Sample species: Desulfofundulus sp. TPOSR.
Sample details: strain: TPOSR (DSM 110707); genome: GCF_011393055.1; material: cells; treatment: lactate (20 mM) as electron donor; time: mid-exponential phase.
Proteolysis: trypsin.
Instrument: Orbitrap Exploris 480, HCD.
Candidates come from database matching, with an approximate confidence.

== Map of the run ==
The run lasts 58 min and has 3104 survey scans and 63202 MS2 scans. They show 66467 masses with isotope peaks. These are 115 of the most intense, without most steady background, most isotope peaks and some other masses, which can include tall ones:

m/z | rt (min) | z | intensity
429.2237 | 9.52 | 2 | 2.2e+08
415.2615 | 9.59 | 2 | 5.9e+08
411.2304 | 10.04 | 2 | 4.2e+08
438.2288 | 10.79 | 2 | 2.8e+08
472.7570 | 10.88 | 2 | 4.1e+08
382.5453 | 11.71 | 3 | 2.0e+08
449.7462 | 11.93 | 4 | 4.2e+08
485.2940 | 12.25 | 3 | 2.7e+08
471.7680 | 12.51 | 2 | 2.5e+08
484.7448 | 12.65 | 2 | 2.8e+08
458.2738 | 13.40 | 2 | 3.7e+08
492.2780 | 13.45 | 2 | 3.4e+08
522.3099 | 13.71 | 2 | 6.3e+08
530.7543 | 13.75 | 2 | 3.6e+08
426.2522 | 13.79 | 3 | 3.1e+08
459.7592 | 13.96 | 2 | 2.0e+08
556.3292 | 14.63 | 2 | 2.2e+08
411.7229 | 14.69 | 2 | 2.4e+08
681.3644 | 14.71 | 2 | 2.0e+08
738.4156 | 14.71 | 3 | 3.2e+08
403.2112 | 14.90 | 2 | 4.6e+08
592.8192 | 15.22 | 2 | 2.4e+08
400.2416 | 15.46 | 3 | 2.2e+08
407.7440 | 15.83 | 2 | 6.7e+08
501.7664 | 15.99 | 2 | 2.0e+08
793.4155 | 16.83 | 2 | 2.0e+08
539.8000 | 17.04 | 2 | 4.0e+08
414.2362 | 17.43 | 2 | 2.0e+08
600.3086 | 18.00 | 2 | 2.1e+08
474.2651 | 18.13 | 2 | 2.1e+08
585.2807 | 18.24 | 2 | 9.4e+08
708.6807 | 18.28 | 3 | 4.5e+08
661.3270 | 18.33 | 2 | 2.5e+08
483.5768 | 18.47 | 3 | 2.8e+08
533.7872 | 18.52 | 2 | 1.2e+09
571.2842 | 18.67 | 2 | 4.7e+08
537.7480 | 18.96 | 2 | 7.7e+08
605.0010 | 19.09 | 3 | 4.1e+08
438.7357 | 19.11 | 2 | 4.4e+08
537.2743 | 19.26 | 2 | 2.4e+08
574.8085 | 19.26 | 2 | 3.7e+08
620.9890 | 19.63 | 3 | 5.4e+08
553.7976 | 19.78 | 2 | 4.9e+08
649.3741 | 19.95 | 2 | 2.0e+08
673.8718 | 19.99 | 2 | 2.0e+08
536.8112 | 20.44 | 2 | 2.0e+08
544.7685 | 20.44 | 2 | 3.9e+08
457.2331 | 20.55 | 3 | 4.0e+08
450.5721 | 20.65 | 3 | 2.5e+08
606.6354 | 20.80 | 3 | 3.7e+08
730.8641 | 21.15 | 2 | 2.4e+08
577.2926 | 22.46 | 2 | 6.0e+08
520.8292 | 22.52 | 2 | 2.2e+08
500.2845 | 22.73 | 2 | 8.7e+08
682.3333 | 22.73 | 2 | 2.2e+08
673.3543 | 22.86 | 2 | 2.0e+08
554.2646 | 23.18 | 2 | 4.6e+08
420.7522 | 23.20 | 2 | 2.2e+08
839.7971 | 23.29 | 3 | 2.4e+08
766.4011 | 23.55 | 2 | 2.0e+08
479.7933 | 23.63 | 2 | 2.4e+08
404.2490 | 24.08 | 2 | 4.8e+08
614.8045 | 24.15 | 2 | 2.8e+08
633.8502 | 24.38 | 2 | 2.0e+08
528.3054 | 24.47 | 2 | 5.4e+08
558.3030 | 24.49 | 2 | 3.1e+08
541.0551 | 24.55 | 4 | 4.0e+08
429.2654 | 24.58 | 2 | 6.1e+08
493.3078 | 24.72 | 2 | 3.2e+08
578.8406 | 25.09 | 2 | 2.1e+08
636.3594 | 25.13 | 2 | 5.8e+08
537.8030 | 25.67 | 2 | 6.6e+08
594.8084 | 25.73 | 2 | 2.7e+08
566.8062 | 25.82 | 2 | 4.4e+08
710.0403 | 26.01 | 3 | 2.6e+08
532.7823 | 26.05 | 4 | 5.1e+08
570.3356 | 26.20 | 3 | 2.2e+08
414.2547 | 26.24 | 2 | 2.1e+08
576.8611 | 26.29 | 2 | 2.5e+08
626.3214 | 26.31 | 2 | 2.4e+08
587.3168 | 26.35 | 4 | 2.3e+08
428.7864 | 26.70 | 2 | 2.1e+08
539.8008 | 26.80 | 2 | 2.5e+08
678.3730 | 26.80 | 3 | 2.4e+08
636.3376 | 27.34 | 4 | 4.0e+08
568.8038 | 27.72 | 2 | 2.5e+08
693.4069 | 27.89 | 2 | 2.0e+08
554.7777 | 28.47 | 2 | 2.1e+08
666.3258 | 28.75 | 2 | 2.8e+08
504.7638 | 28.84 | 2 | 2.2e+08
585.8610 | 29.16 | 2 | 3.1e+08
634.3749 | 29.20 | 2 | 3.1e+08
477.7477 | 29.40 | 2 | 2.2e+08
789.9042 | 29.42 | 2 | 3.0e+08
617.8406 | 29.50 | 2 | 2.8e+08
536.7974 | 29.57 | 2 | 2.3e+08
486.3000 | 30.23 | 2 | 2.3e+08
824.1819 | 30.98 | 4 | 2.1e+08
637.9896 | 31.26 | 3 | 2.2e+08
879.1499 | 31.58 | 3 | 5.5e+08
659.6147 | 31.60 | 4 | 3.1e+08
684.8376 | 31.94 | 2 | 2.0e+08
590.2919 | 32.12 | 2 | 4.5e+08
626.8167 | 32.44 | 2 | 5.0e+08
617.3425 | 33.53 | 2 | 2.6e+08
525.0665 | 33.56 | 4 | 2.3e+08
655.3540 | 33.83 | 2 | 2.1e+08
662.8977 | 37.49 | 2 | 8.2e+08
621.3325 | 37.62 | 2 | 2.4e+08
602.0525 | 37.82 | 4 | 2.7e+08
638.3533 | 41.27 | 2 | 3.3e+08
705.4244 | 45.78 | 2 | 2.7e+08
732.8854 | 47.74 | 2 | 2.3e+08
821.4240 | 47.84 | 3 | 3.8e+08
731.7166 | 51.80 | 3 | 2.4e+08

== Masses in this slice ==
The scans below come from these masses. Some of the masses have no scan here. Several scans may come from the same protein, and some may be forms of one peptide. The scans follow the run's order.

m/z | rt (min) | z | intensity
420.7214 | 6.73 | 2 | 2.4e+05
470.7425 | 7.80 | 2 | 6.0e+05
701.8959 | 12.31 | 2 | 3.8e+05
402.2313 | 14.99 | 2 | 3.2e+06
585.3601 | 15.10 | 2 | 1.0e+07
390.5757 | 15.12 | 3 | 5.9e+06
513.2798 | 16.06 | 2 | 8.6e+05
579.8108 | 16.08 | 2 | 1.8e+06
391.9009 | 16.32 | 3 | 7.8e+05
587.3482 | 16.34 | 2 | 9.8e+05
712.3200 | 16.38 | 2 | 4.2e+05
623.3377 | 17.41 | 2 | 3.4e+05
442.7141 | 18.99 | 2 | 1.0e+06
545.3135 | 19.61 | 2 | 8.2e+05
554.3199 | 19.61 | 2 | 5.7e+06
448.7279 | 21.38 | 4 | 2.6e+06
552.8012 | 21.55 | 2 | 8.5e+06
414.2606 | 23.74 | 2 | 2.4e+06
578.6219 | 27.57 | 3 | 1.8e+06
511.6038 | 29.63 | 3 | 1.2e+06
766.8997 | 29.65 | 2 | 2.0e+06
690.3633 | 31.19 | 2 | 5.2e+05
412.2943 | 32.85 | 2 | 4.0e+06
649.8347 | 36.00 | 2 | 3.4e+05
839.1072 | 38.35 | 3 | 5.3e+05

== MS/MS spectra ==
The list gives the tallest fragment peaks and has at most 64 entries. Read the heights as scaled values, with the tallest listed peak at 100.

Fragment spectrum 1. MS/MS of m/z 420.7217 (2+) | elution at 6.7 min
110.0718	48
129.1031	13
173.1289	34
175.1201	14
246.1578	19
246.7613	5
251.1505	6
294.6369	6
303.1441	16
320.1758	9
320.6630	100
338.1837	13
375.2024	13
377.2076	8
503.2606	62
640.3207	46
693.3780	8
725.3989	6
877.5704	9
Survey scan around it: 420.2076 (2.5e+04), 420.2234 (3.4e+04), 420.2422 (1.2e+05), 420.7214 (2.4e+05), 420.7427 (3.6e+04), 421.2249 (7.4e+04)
Assignment: SLHQEAR, 0.99
Source protein: Tetratricopeptide repeat-containing protein (SAMN02745219_00746, A0A1M6CSI7, Desulfofundulus thermosubterraneus)
Fragment assignments: y1 175.1201, y2 246.1578, y3 375.2024, y4 503.2606, y5 640.3207, y5^2 320.6630, y6^2 377.2076, b3 338.1837, b3-H2O 320.1758, a2 173.1289, internal-LH 251.1505, Imm-H 110.0718

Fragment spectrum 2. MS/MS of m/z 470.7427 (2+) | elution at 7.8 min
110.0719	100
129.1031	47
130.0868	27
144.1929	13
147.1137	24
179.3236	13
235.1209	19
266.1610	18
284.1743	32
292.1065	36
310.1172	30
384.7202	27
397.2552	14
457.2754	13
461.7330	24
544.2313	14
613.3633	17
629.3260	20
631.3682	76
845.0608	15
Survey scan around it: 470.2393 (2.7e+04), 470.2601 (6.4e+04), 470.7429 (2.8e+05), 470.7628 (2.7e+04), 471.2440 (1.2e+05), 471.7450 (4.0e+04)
Assignment: GDHPHIHK, 0.99
Source protein: Serine/threonine protein kinase (SAMN02745219_01084, A0A1M6E0S9, Desulfofundulus thermosubterraneus)
Fragment assignments: y1 147.1137, y2 284.1743, y3 397.2552, y5 631.3682, y6^2 384.7202, b3 310.1172, b5 544.2313, y1-H2O 129.1031, y1-NH3 130.0868, y2-H2O 266.1610, b3-H2O 292.1065, internal-HP 235.1209, Imm-H 110.0719

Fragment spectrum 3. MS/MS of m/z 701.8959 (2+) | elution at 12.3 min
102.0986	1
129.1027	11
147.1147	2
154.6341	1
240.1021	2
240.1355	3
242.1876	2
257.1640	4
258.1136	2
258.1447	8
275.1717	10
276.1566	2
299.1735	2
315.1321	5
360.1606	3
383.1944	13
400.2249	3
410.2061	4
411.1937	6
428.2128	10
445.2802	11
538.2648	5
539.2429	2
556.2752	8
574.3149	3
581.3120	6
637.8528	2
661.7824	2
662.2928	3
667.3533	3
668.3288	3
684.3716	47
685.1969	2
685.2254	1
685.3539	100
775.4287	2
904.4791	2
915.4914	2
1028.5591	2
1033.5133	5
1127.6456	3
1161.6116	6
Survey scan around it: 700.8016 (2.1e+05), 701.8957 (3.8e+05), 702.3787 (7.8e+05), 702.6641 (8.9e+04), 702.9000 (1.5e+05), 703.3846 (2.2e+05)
Assignment: KIKEESAELVEK, 0.90
Source protein: Serine/threonine protein kinase (SAMN02745219_01084, A0A1M6E0S9, Desulfofundulus thermosubterraneus)
Fragment assignments: y1 147.1147, y2 276.1566, y7 775.4287, y8 904.4791, y9 1033.5133, y10 1161.6116, y10^2 581.3120, y11^2 637.8528, b2 242.1876, b8 915.4914, b9 1028.5591, b10 1127.6456, y1-H2O 129.1027, y2-H2O 258.1447

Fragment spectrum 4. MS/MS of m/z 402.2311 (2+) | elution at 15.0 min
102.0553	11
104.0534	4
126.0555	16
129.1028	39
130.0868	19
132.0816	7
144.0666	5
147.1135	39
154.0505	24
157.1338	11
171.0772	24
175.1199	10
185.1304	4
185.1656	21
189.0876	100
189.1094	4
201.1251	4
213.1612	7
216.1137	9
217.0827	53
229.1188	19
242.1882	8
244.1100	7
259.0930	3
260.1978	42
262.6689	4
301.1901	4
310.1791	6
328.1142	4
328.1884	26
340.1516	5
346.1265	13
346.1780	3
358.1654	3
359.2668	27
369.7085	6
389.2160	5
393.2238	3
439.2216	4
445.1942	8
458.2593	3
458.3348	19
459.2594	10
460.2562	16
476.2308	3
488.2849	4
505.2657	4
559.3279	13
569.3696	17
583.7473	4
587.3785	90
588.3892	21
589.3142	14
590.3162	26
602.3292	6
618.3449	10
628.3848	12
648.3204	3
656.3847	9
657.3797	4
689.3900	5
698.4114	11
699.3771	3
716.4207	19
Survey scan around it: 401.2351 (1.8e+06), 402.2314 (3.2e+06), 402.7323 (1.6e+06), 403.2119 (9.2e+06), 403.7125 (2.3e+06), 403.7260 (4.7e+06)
Assignment: SEEVVLK, 0.99
Source protein: Serine/threonine protein kinase (SAMN02745219_01084, A0A1M6E0S9, Desulfofundulus thermosubterraneus)
Fragment assignments: y1 147.1135, y2 260.1978, y3 359.2668, y4 458.3348, y5 587.3785, y6 716.4207, b2 217.0827, b3 346.1265, b4 445.1942, y1-H2O 129.1028, y1-NH3 130.0868, y2-H2O 242.1882, y5-H2O 569.3696, y6-H2O 698.4114, b3-H2O 328.1142, a2 189.0876, p-H2O^2 393.2238, internal-VL-CO 185.1656, internal-EV-CO 201.1251, internal-VL 213.1612, internal-EV 229.1188, internal-EE 259.0930, internal-EVV-H2O 310.1791, internal-EVV 328.1884, Imm-E 102.0553

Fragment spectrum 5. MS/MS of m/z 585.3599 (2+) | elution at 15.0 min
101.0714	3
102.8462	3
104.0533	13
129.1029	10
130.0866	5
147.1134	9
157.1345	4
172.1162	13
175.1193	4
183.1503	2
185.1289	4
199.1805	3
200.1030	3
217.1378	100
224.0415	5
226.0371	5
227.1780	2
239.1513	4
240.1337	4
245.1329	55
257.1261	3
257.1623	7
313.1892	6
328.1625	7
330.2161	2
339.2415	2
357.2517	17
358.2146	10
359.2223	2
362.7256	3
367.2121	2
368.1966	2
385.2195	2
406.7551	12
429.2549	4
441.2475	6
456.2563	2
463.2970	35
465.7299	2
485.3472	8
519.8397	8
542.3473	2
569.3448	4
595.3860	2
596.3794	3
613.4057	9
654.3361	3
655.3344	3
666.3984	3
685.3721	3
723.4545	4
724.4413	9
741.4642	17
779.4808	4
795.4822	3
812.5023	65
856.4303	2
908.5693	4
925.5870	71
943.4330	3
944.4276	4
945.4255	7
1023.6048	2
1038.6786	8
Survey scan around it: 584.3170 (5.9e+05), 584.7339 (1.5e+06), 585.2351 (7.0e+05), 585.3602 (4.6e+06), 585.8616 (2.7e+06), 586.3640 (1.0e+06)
Assignment: MIIAQQKPIK, 0.99
Source protein: Methylene-tetrahydrofolate reductase C terminal (SAMN02745219_00965, A0A1M6DLW0, Desulfofundulus thermosubterraneus)
Fragment assignments: y1 147.1134, y3 357.2517, y4 485.3472, y5 613.4057, y6 741.4642, y7 812.5023, y7^2 406.7551, y8 925.5870, y8^2 463.2970, y9 1038.6786, y9^2 519.8397, b2 245.1329, b3 358.2146, b4 429.2549, b6 685.3721, b9 1023.6048, y1-H2O 129.1029, y1-NH3 130.0866, y3-H2O 339.2415, y5-NH3 596.3794, y6-NH3 724.4413, y6-NH3^2 362.7256, y7-NH3 795.4822, a2 217.1378, internal-IA-CO 157.1345, internal-IA 185.1289, internal-II-CO 199.1805, internal-AQ 200.1030, internal-II 227.1780, internal-QQ 257.1261, internal-QK 257.1623, internal-IAQ 313.1892, internal-AQQ 328.1625, internal-QQK 385.2195, internal-IAQQ 441.2475, internal-AQQK 456.2563, Imm-Q 101.0714, Imm-M 104.0533

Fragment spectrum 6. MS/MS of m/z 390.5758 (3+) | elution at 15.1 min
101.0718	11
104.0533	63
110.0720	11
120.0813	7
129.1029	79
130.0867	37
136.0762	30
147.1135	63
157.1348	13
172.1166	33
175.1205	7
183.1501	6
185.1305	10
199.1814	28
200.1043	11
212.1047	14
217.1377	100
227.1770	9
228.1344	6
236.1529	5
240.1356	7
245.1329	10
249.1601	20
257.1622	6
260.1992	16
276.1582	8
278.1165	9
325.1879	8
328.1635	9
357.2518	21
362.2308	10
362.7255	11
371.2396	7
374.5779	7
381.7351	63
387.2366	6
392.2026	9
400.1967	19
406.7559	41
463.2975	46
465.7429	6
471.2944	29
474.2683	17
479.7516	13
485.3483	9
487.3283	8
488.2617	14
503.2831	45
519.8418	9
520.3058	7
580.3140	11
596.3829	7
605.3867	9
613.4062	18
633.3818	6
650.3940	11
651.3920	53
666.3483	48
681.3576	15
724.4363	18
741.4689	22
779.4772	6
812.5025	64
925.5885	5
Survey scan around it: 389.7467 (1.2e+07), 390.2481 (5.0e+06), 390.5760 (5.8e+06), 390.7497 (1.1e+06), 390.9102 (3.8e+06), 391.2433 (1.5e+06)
The same neutral mass as scan 5, at another charge and at about the same time. Shared peaks include that scan's y4, y5, y6, y7, y7^2, y8, y8^2 and y9^2.
Assignment: MIIAQQKPIK, 0.99
Source protein: Methylene-tetrahydrofolate reductase C terminal (SAMN02745219_00965, A0A1M6DLW0, Desulfofundulus thermosubterraneus)
Fragment assignments: y1 147.1135, y2 260.1992, y3 357.2518, y4 485.3483, y5 613.4062, y6 741.4689, y6^2 371.2396, y7 812.5025, y7^2 406.7559, y8 925.5885, y8^2 463.2975, y9^2 519.8418, b2 245.1329, y1-H2O 129.1029, y1-NH3 130.0867, y5-NH3 596.3829, y6-NH3 724.4363, y6-NH3^2 362.7255, a2 217.1377, internal-IA-CO 157.1348, internal-IA 185.1305, internal-II-CO 199.1814, internal-AQ 200.1043, internal-II 227.1770, internal-QK 257.1622, internal-AQQ 328.1635, Imm-Q 101.0718, Imm-M 104.0533

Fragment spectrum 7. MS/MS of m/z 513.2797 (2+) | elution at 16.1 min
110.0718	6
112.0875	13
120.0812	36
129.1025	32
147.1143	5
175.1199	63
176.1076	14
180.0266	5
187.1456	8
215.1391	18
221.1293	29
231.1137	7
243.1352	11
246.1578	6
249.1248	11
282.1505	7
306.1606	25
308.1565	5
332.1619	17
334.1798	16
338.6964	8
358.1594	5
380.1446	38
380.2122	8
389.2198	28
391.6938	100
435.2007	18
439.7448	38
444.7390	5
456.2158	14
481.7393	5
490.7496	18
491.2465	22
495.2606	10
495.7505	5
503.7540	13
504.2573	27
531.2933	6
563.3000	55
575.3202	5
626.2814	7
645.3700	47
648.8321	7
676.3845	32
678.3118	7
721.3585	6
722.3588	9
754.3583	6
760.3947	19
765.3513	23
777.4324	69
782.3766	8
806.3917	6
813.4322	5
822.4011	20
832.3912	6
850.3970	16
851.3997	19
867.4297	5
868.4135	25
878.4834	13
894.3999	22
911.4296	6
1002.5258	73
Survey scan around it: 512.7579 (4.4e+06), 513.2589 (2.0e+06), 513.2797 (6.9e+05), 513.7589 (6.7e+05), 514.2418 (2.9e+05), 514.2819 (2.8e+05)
Assignment: FTTIKEMR, 0.99
Source protein: Serine/threonine protein kinase (SAMN02745219_01084, A0A1M6E0S9, Desulfofundulus thermosubterraneus)
Fragment assignments: y1 175.1199, y2 306.1606, y3 435.2007, y4 563.3000, y4^2 282.1505, y5 676.3845, y5^2 338.6964, y6 777.4324, y6^2 389.2198, y7 878.4834, y7^2 439.7448, b2 249.1248, y6-H2O^2 380.2122, b2-H2O 231.1137, b3-H2O 332.1619, a2 221.1293, Imm-R-NH3 112.0875, Imm-F 120.0812

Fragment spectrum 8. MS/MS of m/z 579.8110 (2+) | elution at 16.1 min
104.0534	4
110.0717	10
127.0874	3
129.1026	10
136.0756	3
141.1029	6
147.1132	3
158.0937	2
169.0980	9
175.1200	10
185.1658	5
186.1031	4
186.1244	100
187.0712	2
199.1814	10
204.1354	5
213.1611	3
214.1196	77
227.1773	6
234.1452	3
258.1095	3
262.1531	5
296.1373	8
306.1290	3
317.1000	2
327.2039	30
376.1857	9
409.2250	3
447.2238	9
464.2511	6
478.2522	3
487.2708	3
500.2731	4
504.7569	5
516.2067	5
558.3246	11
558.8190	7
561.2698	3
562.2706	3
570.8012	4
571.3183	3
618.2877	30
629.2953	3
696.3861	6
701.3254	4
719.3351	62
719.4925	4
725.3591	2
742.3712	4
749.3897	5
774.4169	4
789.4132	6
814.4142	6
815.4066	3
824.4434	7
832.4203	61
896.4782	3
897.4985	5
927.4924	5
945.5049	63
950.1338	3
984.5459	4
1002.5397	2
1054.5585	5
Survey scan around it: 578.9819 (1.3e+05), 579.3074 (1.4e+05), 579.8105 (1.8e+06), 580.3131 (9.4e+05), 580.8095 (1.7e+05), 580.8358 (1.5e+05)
Assignment: NVILTGNAGDGK, 0.99
Source protein: Serine/threonine protein kinase (SAMN02745219_01084, A0A1M6E0S9, Desulfofundulus thermosubterraneus)
Fragment assignments: y1 147.1132, y2 204.1354, y4 376.1857, y5 447.2238, y6 561.2698, y7 618.2877, y8 719.3351, y9 832.4203, y10 945.5049, b2 214.1196, b3 327.2039, y1-H2O 129.1026, y8-H2O 701.3254, y9-H2O 814.4142, y10-H2O 927.4924, y10-H2O^2 464.2511, a2 186.1244, p-H2O^2 570.8012, internal-VI-CO 185.1658, internal-IL-CO 199.1814, internal-VI 213.1611, internal-IL 227.1773

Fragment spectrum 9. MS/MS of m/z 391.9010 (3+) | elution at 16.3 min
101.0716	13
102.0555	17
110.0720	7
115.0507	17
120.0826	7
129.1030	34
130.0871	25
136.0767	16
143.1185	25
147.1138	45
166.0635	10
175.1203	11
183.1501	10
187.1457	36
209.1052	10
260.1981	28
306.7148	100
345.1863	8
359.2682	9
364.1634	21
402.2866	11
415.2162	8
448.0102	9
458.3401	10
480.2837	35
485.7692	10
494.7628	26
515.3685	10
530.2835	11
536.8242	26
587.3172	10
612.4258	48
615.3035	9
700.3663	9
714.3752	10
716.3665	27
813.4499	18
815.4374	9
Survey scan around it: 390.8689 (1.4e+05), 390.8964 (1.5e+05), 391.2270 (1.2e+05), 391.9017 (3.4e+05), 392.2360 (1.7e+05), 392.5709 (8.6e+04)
Relative to scan 4, the neutral mass is about 370.23 Da heavier. Shared peaks include that scan's y1, y2, y3 and y4. Shifted by that mass: scan 4's b2 to 587.3172 (b5 here), b3 to 716.3665 (b6 here), b4 to 815.4374 (b7 here).
Assignment: TIRSEEVVLK, 0.99
Source protein: Serine/threonine protein kinase (SAMN02745219_01084, A0A1M6E0S9, Desulfofundulus thermosubterraneus)
Fragment assignments: y1 147.1138, y2 260.1981, y3 359.2682, y4 458.3401, y8^2 480.2837, y9^2 536.8242, b5 587.3172, b6 716.3665, b7 815.4374, y1-H2O 129.1030, y1-NH3 130.0871, a2 187.1457, Imm-E 102.0555

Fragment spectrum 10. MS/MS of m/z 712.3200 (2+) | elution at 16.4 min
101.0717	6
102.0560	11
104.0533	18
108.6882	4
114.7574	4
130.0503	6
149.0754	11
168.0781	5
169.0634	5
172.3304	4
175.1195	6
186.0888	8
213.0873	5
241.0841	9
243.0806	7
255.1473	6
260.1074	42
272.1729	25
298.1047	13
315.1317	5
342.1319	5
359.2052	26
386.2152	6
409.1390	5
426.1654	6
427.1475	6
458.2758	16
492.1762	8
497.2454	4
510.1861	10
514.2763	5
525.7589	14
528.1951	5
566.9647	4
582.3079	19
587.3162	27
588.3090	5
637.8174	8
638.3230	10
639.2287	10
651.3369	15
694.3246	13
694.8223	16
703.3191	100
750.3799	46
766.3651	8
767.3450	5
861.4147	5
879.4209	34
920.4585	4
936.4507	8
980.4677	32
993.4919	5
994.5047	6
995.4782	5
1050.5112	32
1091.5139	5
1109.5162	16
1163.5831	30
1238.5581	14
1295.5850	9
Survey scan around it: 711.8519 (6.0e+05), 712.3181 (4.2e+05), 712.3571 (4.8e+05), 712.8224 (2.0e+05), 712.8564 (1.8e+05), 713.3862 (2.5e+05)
Assignment: QGEETEYEVSPR, 0.90
Source protein: S-layer homology domain-containing protein (SAMN02745219_02941, A0A1M6KQ64, Desulfofundulus thermosubterraneus)
Fragment assignments: y1 175.1195, y2 272.1729, y3 359.2052, y4 458.2758, y5 587.3162, y6 750.3799, y7 879.4209, y8 980.4677, y9 1109.5162, y10 1238.5581, y11 1295.5850, b2 186.0888, b3 315.1317, y2-NH3 255.1473, y7-H2O 861.4147, y9-H2O 1091.5139, b2-H2O 168.0781, b2-NH3 169.0634, b3-NH3 298.1047, b4-H2O 426.1654, b4-NH3 427.1475, b5-NH3 528.1951, a1 101.0717, p-H2O^2 703.3191, Imm-E 102.0560

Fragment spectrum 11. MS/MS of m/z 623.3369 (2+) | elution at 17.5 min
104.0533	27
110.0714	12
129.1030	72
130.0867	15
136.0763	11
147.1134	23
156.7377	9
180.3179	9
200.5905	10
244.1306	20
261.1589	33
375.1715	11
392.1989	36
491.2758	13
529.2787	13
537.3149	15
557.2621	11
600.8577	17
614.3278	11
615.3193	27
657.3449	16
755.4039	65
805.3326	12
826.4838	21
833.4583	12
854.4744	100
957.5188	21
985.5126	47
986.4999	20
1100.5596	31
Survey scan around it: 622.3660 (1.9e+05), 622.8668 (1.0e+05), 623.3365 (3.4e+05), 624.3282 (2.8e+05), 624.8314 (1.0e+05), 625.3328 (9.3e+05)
Assignment: GDRVEVVVMNK, 0.99
Source protein: S-layer homology domain-containing protein (SAMN02745219_02941, A0A1M6KQ64, Desulfofundulus thermosubterraneus)
Fragment assignments: y1 147.1134, y2 261.1589, y3 392.1989, y9^2 537.3149, b5 557.2621, b7 755.4039, b8 854.4744, b9 985.5126, y1-H2O 129.1030, y1-NH3 130.0867, y2-NH3 244.1306, y3-NH3 375.1715, a8 826.4838, a9 957.5188, p-H2O^2 614.3278, Imm-M 104.0533

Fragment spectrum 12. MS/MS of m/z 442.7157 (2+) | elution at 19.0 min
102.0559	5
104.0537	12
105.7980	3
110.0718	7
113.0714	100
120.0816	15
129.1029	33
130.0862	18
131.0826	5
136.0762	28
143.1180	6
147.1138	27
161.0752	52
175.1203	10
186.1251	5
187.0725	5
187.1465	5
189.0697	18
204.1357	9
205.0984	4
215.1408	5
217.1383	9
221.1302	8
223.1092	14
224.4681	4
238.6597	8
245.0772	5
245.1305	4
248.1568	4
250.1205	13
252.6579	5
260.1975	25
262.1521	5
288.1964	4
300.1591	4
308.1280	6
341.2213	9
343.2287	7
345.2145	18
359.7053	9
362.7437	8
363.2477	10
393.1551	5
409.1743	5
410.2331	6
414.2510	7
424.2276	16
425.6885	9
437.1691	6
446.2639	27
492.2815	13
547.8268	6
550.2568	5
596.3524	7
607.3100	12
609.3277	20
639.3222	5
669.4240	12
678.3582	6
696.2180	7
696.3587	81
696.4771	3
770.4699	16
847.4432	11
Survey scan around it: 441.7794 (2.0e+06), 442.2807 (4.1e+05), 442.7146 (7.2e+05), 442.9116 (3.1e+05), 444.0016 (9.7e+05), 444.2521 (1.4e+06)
Assignment: GMSYGELK, 0.98
Source protein: S-layer homology domain-containing protein (SAMN02745219_02941, A0A1M6KQ64, Desulfofundulus thermosubterraneus)
Fragment assignments: y1 147.1138, y2 260.1975, y4 446.2639, y5 609.3277, y6 696.3587, b2 189.0697, y1-H2O 129.1029, y1-NH3 130.0862, y6-H2O 678.3582, a2 161.0752, internal-GEL 300.1591, internal-SYG 308.1280, internal-SYGE 437.1691, Imm-E 102.0559, Imm-M 104.0537, Imm-Y 136.0762

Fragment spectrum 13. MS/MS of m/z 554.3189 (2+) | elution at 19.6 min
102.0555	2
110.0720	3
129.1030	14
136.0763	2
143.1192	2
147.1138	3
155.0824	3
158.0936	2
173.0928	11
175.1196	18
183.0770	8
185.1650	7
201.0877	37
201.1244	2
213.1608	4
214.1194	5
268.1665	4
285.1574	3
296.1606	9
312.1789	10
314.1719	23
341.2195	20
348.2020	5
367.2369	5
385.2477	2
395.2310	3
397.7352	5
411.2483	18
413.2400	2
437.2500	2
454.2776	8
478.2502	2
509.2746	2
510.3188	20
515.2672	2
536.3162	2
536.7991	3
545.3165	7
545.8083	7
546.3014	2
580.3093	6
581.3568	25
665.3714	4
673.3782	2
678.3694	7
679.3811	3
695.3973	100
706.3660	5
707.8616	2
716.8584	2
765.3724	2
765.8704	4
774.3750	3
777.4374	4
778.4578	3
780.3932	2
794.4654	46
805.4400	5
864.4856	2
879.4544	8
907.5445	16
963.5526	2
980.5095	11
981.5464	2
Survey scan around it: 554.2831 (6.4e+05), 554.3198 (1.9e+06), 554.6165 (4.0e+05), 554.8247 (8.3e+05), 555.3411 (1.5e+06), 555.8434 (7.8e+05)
Assignment: EALVNAVVHR, 0.99
Source protein: Histidine kinase (GFC01_09580, A0A6N7IR11, Desulfofundulus thermobenzoicus)
Fragment assignments: y1 175.1196, y2 312.1789, y3 411.2483, y4 510.3188, y5 581.3568, y6 695.3973, y6^2 348.2020, y7 794.4654, y7^2 397.7352, y8 907.5445, y8^2 454.2776, b2 201.0877, b3 314.1719, b4 413.2400, y1-NH3 158.0936, y6-NH3 678.3694, y7-NH3 777.4374, b2-H2O 183.0770, b3-H2O 296.1606, b4-H2O 395.2310, b5-H2O 509.2746, b6-H2O 580.3093, b7-H2O 679.3811, a1 102.0555, a2 173.0928, a4 385.2477, p-H2O^2 545.3165, p-NH3^2 545.8083, internal-LV-CO 185.1650, internal-LV 213.1608, internal-VN 214.1194, internal-VNA 285.1574, Imm-H 110.0720

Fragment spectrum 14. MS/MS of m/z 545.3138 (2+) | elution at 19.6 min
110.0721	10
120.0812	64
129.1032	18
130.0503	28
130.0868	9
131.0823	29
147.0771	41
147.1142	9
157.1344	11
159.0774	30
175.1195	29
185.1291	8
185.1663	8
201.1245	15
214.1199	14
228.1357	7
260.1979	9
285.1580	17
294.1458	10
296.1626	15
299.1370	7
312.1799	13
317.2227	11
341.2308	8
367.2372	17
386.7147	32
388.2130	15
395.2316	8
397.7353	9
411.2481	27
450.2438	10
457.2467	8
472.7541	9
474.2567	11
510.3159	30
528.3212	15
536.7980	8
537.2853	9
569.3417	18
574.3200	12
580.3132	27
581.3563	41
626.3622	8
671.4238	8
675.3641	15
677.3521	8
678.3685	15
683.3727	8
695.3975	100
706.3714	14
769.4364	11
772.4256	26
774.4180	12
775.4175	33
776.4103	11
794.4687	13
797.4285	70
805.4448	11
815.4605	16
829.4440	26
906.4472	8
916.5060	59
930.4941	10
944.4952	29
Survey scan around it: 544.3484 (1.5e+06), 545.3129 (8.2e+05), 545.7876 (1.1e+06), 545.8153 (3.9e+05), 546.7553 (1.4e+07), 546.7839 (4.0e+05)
Relative to scan 13, this peptide measures about 18.01 Da lighter. Shared peaks include that scan's y1, y2, y3, y4, y5, y6, y7 and y7^2. Moved by the same mass: that scan's b3 to 296.1626, b4 to 395.2316.
Assignment: [Glu->pyro-Glu]-EALVNAVVHR, 0.75
Source protein: Histidine kinase (GFC01_09580, A0A6N7IR11, Desulfofundulus thermobenzoicus), if the peptide is right
Fragment assignments: y1 175.1195, y2 312.1799, y3 411.2481, y4 510.3159, y5 581.3563, y6 695.3975, y7 794.4687, y7^2 397.7353, b3 296.1626, b4 395.2316, b6 580.3132, y6-NH3 678.3685, a4 367.2372, p-NH3^2 536.7980, internal-VNA 285.1580, Imm-H 110.0721

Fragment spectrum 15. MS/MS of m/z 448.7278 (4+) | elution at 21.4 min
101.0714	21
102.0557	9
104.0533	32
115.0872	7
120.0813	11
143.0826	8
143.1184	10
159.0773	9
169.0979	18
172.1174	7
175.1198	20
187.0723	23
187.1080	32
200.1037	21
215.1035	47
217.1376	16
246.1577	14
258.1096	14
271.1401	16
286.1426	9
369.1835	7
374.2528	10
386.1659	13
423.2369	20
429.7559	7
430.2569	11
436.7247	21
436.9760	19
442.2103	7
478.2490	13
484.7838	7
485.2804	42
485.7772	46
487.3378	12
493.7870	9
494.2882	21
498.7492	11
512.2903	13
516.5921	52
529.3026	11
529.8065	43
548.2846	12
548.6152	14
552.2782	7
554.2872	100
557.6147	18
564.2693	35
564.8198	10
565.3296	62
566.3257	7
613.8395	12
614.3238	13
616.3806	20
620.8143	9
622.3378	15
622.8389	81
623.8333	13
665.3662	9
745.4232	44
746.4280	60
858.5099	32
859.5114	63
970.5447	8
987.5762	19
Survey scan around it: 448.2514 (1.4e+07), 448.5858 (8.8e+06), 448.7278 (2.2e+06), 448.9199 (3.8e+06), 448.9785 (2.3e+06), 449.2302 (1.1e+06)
Assignment: MIDRNERPDLETFR, 0.99
Source protein: Serine/threonine protein kinase (SAMN02745219_01084, A0A1M6E0S9, Desulfofundulus thermosubterraneus)
Fragment assignments: y1 175.1198, y3 423.2369, y4 552.2782, y5 665.3662, y11^3 478.2490, y12^3 516.5921, y13^3 554.2872, b9^2 564.2693, b10^2 620.8143, a2 217.1376, Imm-E 102.0557, Imm-M 104.0533, Imm-F 120.0813

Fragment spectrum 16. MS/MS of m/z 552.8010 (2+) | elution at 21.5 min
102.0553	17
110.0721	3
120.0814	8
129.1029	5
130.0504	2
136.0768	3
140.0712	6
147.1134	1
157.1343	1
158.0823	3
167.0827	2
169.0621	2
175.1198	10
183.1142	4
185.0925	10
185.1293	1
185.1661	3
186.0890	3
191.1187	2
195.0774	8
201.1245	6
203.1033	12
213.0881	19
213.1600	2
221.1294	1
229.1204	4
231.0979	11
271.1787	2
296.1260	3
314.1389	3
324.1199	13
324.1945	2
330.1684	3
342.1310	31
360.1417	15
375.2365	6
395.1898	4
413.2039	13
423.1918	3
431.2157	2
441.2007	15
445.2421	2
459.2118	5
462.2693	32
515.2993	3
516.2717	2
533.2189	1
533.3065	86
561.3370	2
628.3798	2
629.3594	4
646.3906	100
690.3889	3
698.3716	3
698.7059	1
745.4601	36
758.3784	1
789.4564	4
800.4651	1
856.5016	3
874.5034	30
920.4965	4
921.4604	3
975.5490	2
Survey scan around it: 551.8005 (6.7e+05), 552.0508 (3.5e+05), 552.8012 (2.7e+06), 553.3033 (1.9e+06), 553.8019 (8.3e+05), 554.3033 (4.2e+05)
Assignment: ETEVLASSLR, 0.99
Source protein: Methylene-tetrahydrofolate reductase C terminal (SAMN02745219_00965, A0A1M6DLW0, Desulfofundulus thermosubterraneus)
Fragment assignments: y1 175.1198, y3 375.2365, y4 462.2693, y5 533.3065, y6 646.3906, y7 745.4601, y8 874.5034, y9 975.5490, b2 231.0979, b3 360.1417, b4 459.2118, y2-NH3 271.1787, y4-NH3 445.2421, y5-H2O 515.2993, y6-H2O 628.3798, y6-NH3 629.3594, b2-H2O 213.0881, b3-H2O 342.1310, b4-H2O 441.2007, a1 102.0553, a2 203.1033, a4 431.2157, internal-LA-CO 157.1343, internal-SL-H2O 183.1142, internal-LA 185.1293, internal-VL-CO 185.1661, internal-SL 201.1245, internal-VL 213.1600, internal-EV 229.1204, internal-TEV 330.1684

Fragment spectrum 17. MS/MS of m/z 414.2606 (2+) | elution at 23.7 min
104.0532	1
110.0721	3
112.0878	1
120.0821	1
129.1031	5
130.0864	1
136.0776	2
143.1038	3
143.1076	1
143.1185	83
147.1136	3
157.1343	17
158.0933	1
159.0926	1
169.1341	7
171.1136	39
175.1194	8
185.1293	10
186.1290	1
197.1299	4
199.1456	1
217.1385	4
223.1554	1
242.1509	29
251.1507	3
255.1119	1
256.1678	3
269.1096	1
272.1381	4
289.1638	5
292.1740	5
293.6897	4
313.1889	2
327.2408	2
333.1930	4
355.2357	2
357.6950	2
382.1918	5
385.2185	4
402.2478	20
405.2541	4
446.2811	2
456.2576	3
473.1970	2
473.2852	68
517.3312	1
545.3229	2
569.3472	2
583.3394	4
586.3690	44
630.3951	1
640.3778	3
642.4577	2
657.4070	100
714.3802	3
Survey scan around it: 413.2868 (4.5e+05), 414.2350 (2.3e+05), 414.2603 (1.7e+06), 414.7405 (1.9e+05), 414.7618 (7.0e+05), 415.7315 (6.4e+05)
Assignment: GIALALNR, 0.99
Source protein: Serine/threonine protein kinase (SAMN02745219_01084, A0A1M6E0S9, Desulfofundulus thermosubterraneus)
Fragment assignments: y1 175.1194, y2 289.1638, y3 402.2478, y4 473.2852, y5 586.3690, y5^2 293.6897, y6 657.4070, b2 171.1136, b3 242.1509, b4 355.2357, y1-NH3 158.0933, y2-NH3 272.1381, y3-NH3 385.2185, y4-NH3 456.2576, y5-NH3 569.3472, y6-NH3 640.3778, a2 143.1185, a4 327.2408, p-H2O^2 405.2541, internal-IA-CO 157.1343, internal-IA 185.1293, internal-ALA 256.1678, Imm-R-NH3 112.0878

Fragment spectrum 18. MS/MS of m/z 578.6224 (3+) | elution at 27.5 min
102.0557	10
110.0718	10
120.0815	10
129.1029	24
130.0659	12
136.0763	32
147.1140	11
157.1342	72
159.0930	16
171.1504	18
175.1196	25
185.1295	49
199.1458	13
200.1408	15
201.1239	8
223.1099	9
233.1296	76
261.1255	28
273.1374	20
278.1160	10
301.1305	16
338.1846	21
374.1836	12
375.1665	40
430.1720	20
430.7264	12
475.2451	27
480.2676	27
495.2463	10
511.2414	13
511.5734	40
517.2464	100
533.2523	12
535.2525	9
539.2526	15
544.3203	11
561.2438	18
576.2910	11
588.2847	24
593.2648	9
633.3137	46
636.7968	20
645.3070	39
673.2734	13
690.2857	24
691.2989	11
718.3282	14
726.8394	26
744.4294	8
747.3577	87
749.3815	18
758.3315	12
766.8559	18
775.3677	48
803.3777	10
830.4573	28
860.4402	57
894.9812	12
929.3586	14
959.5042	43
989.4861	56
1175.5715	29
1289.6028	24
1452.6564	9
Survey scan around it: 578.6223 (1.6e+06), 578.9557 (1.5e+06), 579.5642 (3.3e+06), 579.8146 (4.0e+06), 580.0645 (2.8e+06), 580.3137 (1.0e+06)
Assignment: IAPYNWEINGTHYR, 0.99
Source protein: Serine/threonine protein kinase (SAMN02745219_01084, A0A1M6E0S9, Desulfofundulus thermosubterraneus)
Fragment assignments: y1 175.1196, y2 338.1846, y3 475.2451, y4 576.2910, y5 633.3137, y6 747.3577, y6^2 374.1836, y7 860.4402, y7^2 430.7264, y8 989.4861, y8^2 495.2463, y9 1175.5715, y9^2 588.2847, y10 1289.6028, y10^2 645.3070, y11 1452.6564, y11^2 726.8394, y12^2 775.3677, y12^3 517.2464, b2 185.1295, y10-NH3^2 636.7968, y11-NH3^2 718.3282, y12-NH3^2 766.8559, a2 157.1342, internal-PY-CO 233.1296, internal-PY 261.1255, internal-NW-CO 273.1374, internal-YN 278.1160, internal-NW 301.1305, internal-PYN 375.1665, internal-NWE 430.1720, internal-PYNWEI 803.3777, Imm-E 102.0557, Imm-H 110.0718, Imm-Y 136.0763, Imm-W 159.0930

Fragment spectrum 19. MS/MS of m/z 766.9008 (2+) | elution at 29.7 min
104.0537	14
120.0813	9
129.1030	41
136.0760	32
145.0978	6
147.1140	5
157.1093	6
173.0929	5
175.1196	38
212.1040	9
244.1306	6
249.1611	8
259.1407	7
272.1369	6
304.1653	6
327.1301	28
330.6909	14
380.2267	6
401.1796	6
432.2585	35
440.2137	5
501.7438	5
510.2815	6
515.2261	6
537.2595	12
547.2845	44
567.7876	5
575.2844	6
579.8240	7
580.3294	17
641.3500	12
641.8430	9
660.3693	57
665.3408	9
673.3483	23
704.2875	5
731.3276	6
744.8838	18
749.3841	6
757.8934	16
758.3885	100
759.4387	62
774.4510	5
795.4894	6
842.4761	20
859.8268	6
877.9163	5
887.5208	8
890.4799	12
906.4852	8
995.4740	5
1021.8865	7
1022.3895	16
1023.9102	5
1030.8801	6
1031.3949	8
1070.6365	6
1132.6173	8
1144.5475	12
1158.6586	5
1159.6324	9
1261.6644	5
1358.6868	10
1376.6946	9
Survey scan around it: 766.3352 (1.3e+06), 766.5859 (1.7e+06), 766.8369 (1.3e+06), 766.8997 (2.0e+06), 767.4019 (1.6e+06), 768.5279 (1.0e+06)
Assignment: RDENMLTAAAALTR, 0.99
Source protein: Tetratricopeptide repeat-containing protein (SAMN02745219_00746, A0A1M6CSI7, Desulfofundulus thermosubterraneus)
Fragment assignments: y1 175.1196, y8 774.4510, y11 1132.6173, y12 1261.6644, y13 1376.6946, b2 272.1369, b3 401.1796, b4 515.2261, b9^2 501.7438, b10^2 537.2595, b11 1144.5475, b13 1358.6868, y1-H2O 157.1093, y2-NH3 259.1407, p-H2O^2 757.8934, p-NH3^2 758.3885, internal-TAA 244.1306, Imm-M 104.0537

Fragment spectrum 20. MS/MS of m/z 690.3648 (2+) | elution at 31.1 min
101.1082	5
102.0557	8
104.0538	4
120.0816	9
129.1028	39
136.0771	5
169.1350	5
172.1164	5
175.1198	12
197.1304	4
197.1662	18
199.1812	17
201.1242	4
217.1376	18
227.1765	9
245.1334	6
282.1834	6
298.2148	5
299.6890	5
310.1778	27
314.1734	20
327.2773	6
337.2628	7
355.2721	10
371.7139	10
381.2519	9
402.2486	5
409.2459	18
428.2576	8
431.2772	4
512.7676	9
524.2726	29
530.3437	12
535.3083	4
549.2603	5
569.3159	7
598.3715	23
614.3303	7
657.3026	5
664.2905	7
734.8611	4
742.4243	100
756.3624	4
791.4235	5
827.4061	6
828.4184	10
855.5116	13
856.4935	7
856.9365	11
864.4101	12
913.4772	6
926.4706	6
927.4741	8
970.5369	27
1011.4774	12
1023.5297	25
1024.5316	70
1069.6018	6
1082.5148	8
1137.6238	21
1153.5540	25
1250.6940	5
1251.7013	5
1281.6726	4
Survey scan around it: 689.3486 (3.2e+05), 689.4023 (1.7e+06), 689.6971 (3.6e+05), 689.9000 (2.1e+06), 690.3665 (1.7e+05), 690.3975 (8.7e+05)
Assignment: IIAAFSLDTEGSR, 0.90
Source protein: Serine/threonine protein kinase (SAMN02745219_01084, A0A1M6E0S9, Desulfofundulus thermosubterraneus)
Fragment assignments: y1 175.1198, y5 549.2603, y6 664.2905, y8 864.4101, y9 1011.4774, y10 1082.5148, y11 1153.5540, b2 227.1765, b3 298.2148, a2 199.1812, Imm-E 102.0557, Imm-F 120.0816
Another precursor seems to contribute: KILPVAVFGYDR, charge 2, m/z 689.40; its peaks: b3 355.2721, y5 657.3026, y7 827.4061, y9 1023.5297

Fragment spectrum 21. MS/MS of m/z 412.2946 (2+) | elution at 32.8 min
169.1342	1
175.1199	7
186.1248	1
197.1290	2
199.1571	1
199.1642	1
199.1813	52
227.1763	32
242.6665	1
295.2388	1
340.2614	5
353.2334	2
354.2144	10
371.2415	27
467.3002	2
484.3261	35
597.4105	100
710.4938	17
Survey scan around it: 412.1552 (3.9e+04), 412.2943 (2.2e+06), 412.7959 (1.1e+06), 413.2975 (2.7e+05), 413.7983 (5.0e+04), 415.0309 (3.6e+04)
Assignment: LLLLPVR, 0.99
Source protein: Type III-B CRISPR module RAMP protein Cmr4 (cmr4, A0A6N7IV68, Desulfofundulus thermobenzoicus)
Fragment assignments: y1 175.1199, y3 371.2415, y4 484.3261, y4^2 242.6665, y5 597.4105, y6 710.4938, b2 227.1763, b3 340.2614, y3-H2O 353.2334, y3-NH3 354.2144, y4-NH3 467.3002, a2 199.1813, internal-PV-CO 169.1342, internal-PV 197.1290

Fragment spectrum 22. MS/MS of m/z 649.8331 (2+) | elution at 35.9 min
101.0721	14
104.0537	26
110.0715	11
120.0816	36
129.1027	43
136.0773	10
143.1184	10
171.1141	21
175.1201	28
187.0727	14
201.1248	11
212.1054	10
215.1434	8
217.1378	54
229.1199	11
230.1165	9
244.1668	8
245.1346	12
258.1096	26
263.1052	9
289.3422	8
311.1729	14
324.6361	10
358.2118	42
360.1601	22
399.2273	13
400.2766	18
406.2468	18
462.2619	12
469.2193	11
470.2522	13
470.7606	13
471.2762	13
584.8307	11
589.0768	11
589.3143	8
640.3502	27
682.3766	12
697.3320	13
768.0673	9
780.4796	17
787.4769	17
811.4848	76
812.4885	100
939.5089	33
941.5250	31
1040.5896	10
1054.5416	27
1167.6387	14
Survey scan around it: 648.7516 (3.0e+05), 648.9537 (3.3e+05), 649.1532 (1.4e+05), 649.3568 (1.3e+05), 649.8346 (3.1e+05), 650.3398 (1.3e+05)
Assignment: MLDPANWLPNK, 0.90
Source protein: Serine/threonine protein kinase (SAMN02745219_01084, A0A1M6E0S9, Desulfofundulus thermosubterraneus)
Fragment assignments: y3 358.2118, y8 939.5089, y8^2 470.2522, y9 1054.5416, y10 1167.6387, b2 245.1346, b3 360.1601, y1-H2O 129.1027, y5-NH3 640.3502, a2 217.1378, Imm-M 104.0537

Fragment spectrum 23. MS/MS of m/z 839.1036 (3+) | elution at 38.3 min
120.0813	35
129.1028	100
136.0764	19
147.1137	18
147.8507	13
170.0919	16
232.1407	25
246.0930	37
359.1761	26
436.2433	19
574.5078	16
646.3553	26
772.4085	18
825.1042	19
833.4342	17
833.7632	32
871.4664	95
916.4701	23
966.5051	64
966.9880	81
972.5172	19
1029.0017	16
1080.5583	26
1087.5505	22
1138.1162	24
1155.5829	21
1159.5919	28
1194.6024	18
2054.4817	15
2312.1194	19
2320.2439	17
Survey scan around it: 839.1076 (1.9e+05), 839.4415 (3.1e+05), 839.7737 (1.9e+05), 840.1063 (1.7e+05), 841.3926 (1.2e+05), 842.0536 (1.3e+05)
Assignment: KTDESELLKALEADTPQSVLDGR, 0.90
Source protein: Serine/threonine protein kinase (SAMN02745219_01084, A0A1M6E0S9, Desulfofundulus thermosubterraneus)
Fragment assignments: y2 232.1407, y6 646.3553, y8 871.4664, y8^2 436.2433, y9 972.5172, y10 1087.5505, b8 916.4701, b14^2 772.4085, p-NH3^3 833.4342, p-NH3^3 M+1 833.7632

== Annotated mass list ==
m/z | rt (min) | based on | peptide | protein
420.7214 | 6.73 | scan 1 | SLHQEAR | Tetratricopeptide repeat-containing protein (A0A1M6CSI7)
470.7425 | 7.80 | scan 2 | GDHPHIHK | Serine/threonine protein kinase (A0A1M6E0S9)
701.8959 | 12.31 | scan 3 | KIKEESAELVEK | Serine/threonine protein kinase (A0A1M6E0S9)
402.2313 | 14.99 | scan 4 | SEEVVLK | Serine/threonine protein kinase (A0A1M6E0S9)
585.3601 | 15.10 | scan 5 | MIIAQQKPIK | Methylene-tetrahydrofolate reductase C terminal (A0A1M6DLW0)
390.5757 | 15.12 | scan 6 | MIIAQQKPIK | Methylene-tetrahydrofolate reductase C terminal (A0A1M6DLW0)
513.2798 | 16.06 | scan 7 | FTTIKEMR | Serine/threonine protein kinase (A0A1M6E0S9)
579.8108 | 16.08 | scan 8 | NVILTGNAGDGK | Serine/threonine protein kinase (A0A1M6E0S9)
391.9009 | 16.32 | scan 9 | TIRSEEVVLK | Serine/threonine protein kinase (A0A1M6E0S9)
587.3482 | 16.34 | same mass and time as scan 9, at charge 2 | TIRSEEVVLK | Serine/threonine protein kinase (A0A1M6E0S9)
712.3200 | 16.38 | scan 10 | QGEETEYEVSPR | S-layer homology domain-containing protein (A0A1M6KQ64)
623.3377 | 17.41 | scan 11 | GDRVEVVVMNK | S-layer homology domain-containing protein (A0A1M6KQ64)
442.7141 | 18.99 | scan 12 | GMSYGELK | S-layer homology domain-containing protein (A0A1M6KQ64)
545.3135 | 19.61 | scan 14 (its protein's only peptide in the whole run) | [Glu->pyro-Glu]-EALVNAVVHR (uncertain) | Histidine kinase (A0A6N7IR11), if the peptide is right (rests on one peptide)
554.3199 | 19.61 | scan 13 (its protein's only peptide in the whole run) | EALVNAVVHR | Histidine kinase (A0A6N7IR11) (rests on one peptide)
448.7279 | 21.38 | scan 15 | MIDRNERPDLETFR | Serine/threonine protein kinase (A0A1M6E0S9)
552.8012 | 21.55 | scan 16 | ETEVLASSLR | Methylene-tetrahydrofolate reductase C terminal (A0A1M6DLW0)
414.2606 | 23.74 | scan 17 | GIALALNR | Serine/threonine protein kinase (A0A1M6E0S9)
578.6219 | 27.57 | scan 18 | IAPYNWEINGTHYR | Serine/threonine protein kinase (A0A1M6E0S9)
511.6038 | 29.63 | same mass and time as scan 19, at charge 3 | RDENMLTAAAALTR | Tetratricopeptide repeat-containing protein (A0A1M6CSI7)
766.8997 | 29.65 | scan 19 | RDENMLTAAAALTR | Tetratricopeptide repeat-containing protein (A0A1M6CSI7)
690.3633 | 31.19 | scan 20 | IIAAFSLDTEGSR | Serine/threonine protein kinase (A0A1M6E0S9)
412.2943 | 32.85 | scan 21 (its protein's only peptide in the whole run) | LLLLPVR | cmr4 (rests on one peptide)
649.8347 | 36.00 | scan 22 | MLDPANWLPNK | Serine/threonine protein kinase (A0A1M6E0S9)
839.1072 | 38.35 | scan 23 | KTDESELLKALEADTPQSVLDGR | Serine/threonine protein kinase (A0A1M6E0S9)

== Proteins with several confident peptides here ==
- Scans 1 and 19: 2 peptides of Tetratricopeptide repeat-containing protein (SAMN02745219_00746, A0A1M6CSI7, Desulfofundulus thermosubterraneus). These scans cover residues 270-283 and 301-307 of its 812 residues.
- Scans 2, 3, 4, 7, 8, 9, 15, 17, 18, 20, 22 and 23: 12 peptides of Serine/threonine protein kinase (SAMN02745219_01084, A0A1M6E0S9, Desulfofundulus thermosubterraneus). These scans cover residues 231-244, 419-426, 471-478, 617-629, 669-678, 734-747, 887-894, 902-913, 1003-1014, 1094-1116 and 1138-1148 of its 1517 residues.
- Scans 5, 6 and 16: 2 peptides of Methylene-tetrahydrofolate reductase C terminal (SAMN02745219_00965, A0A1M6DLW0, Desulfofundulus thermosubterraneus). These scans cover residues 1-10 and 41-50 of its 223 residues.
- Scans 10, 11 and 12: 3 peptides of S-layer homology domain-containing protein (SAMN02745219_02941, A0A1M6KQ64, Desulfofundulus thermosubterraneus). These scans cover residues 389-400, 410-417 and 419-429 of its 657 residues.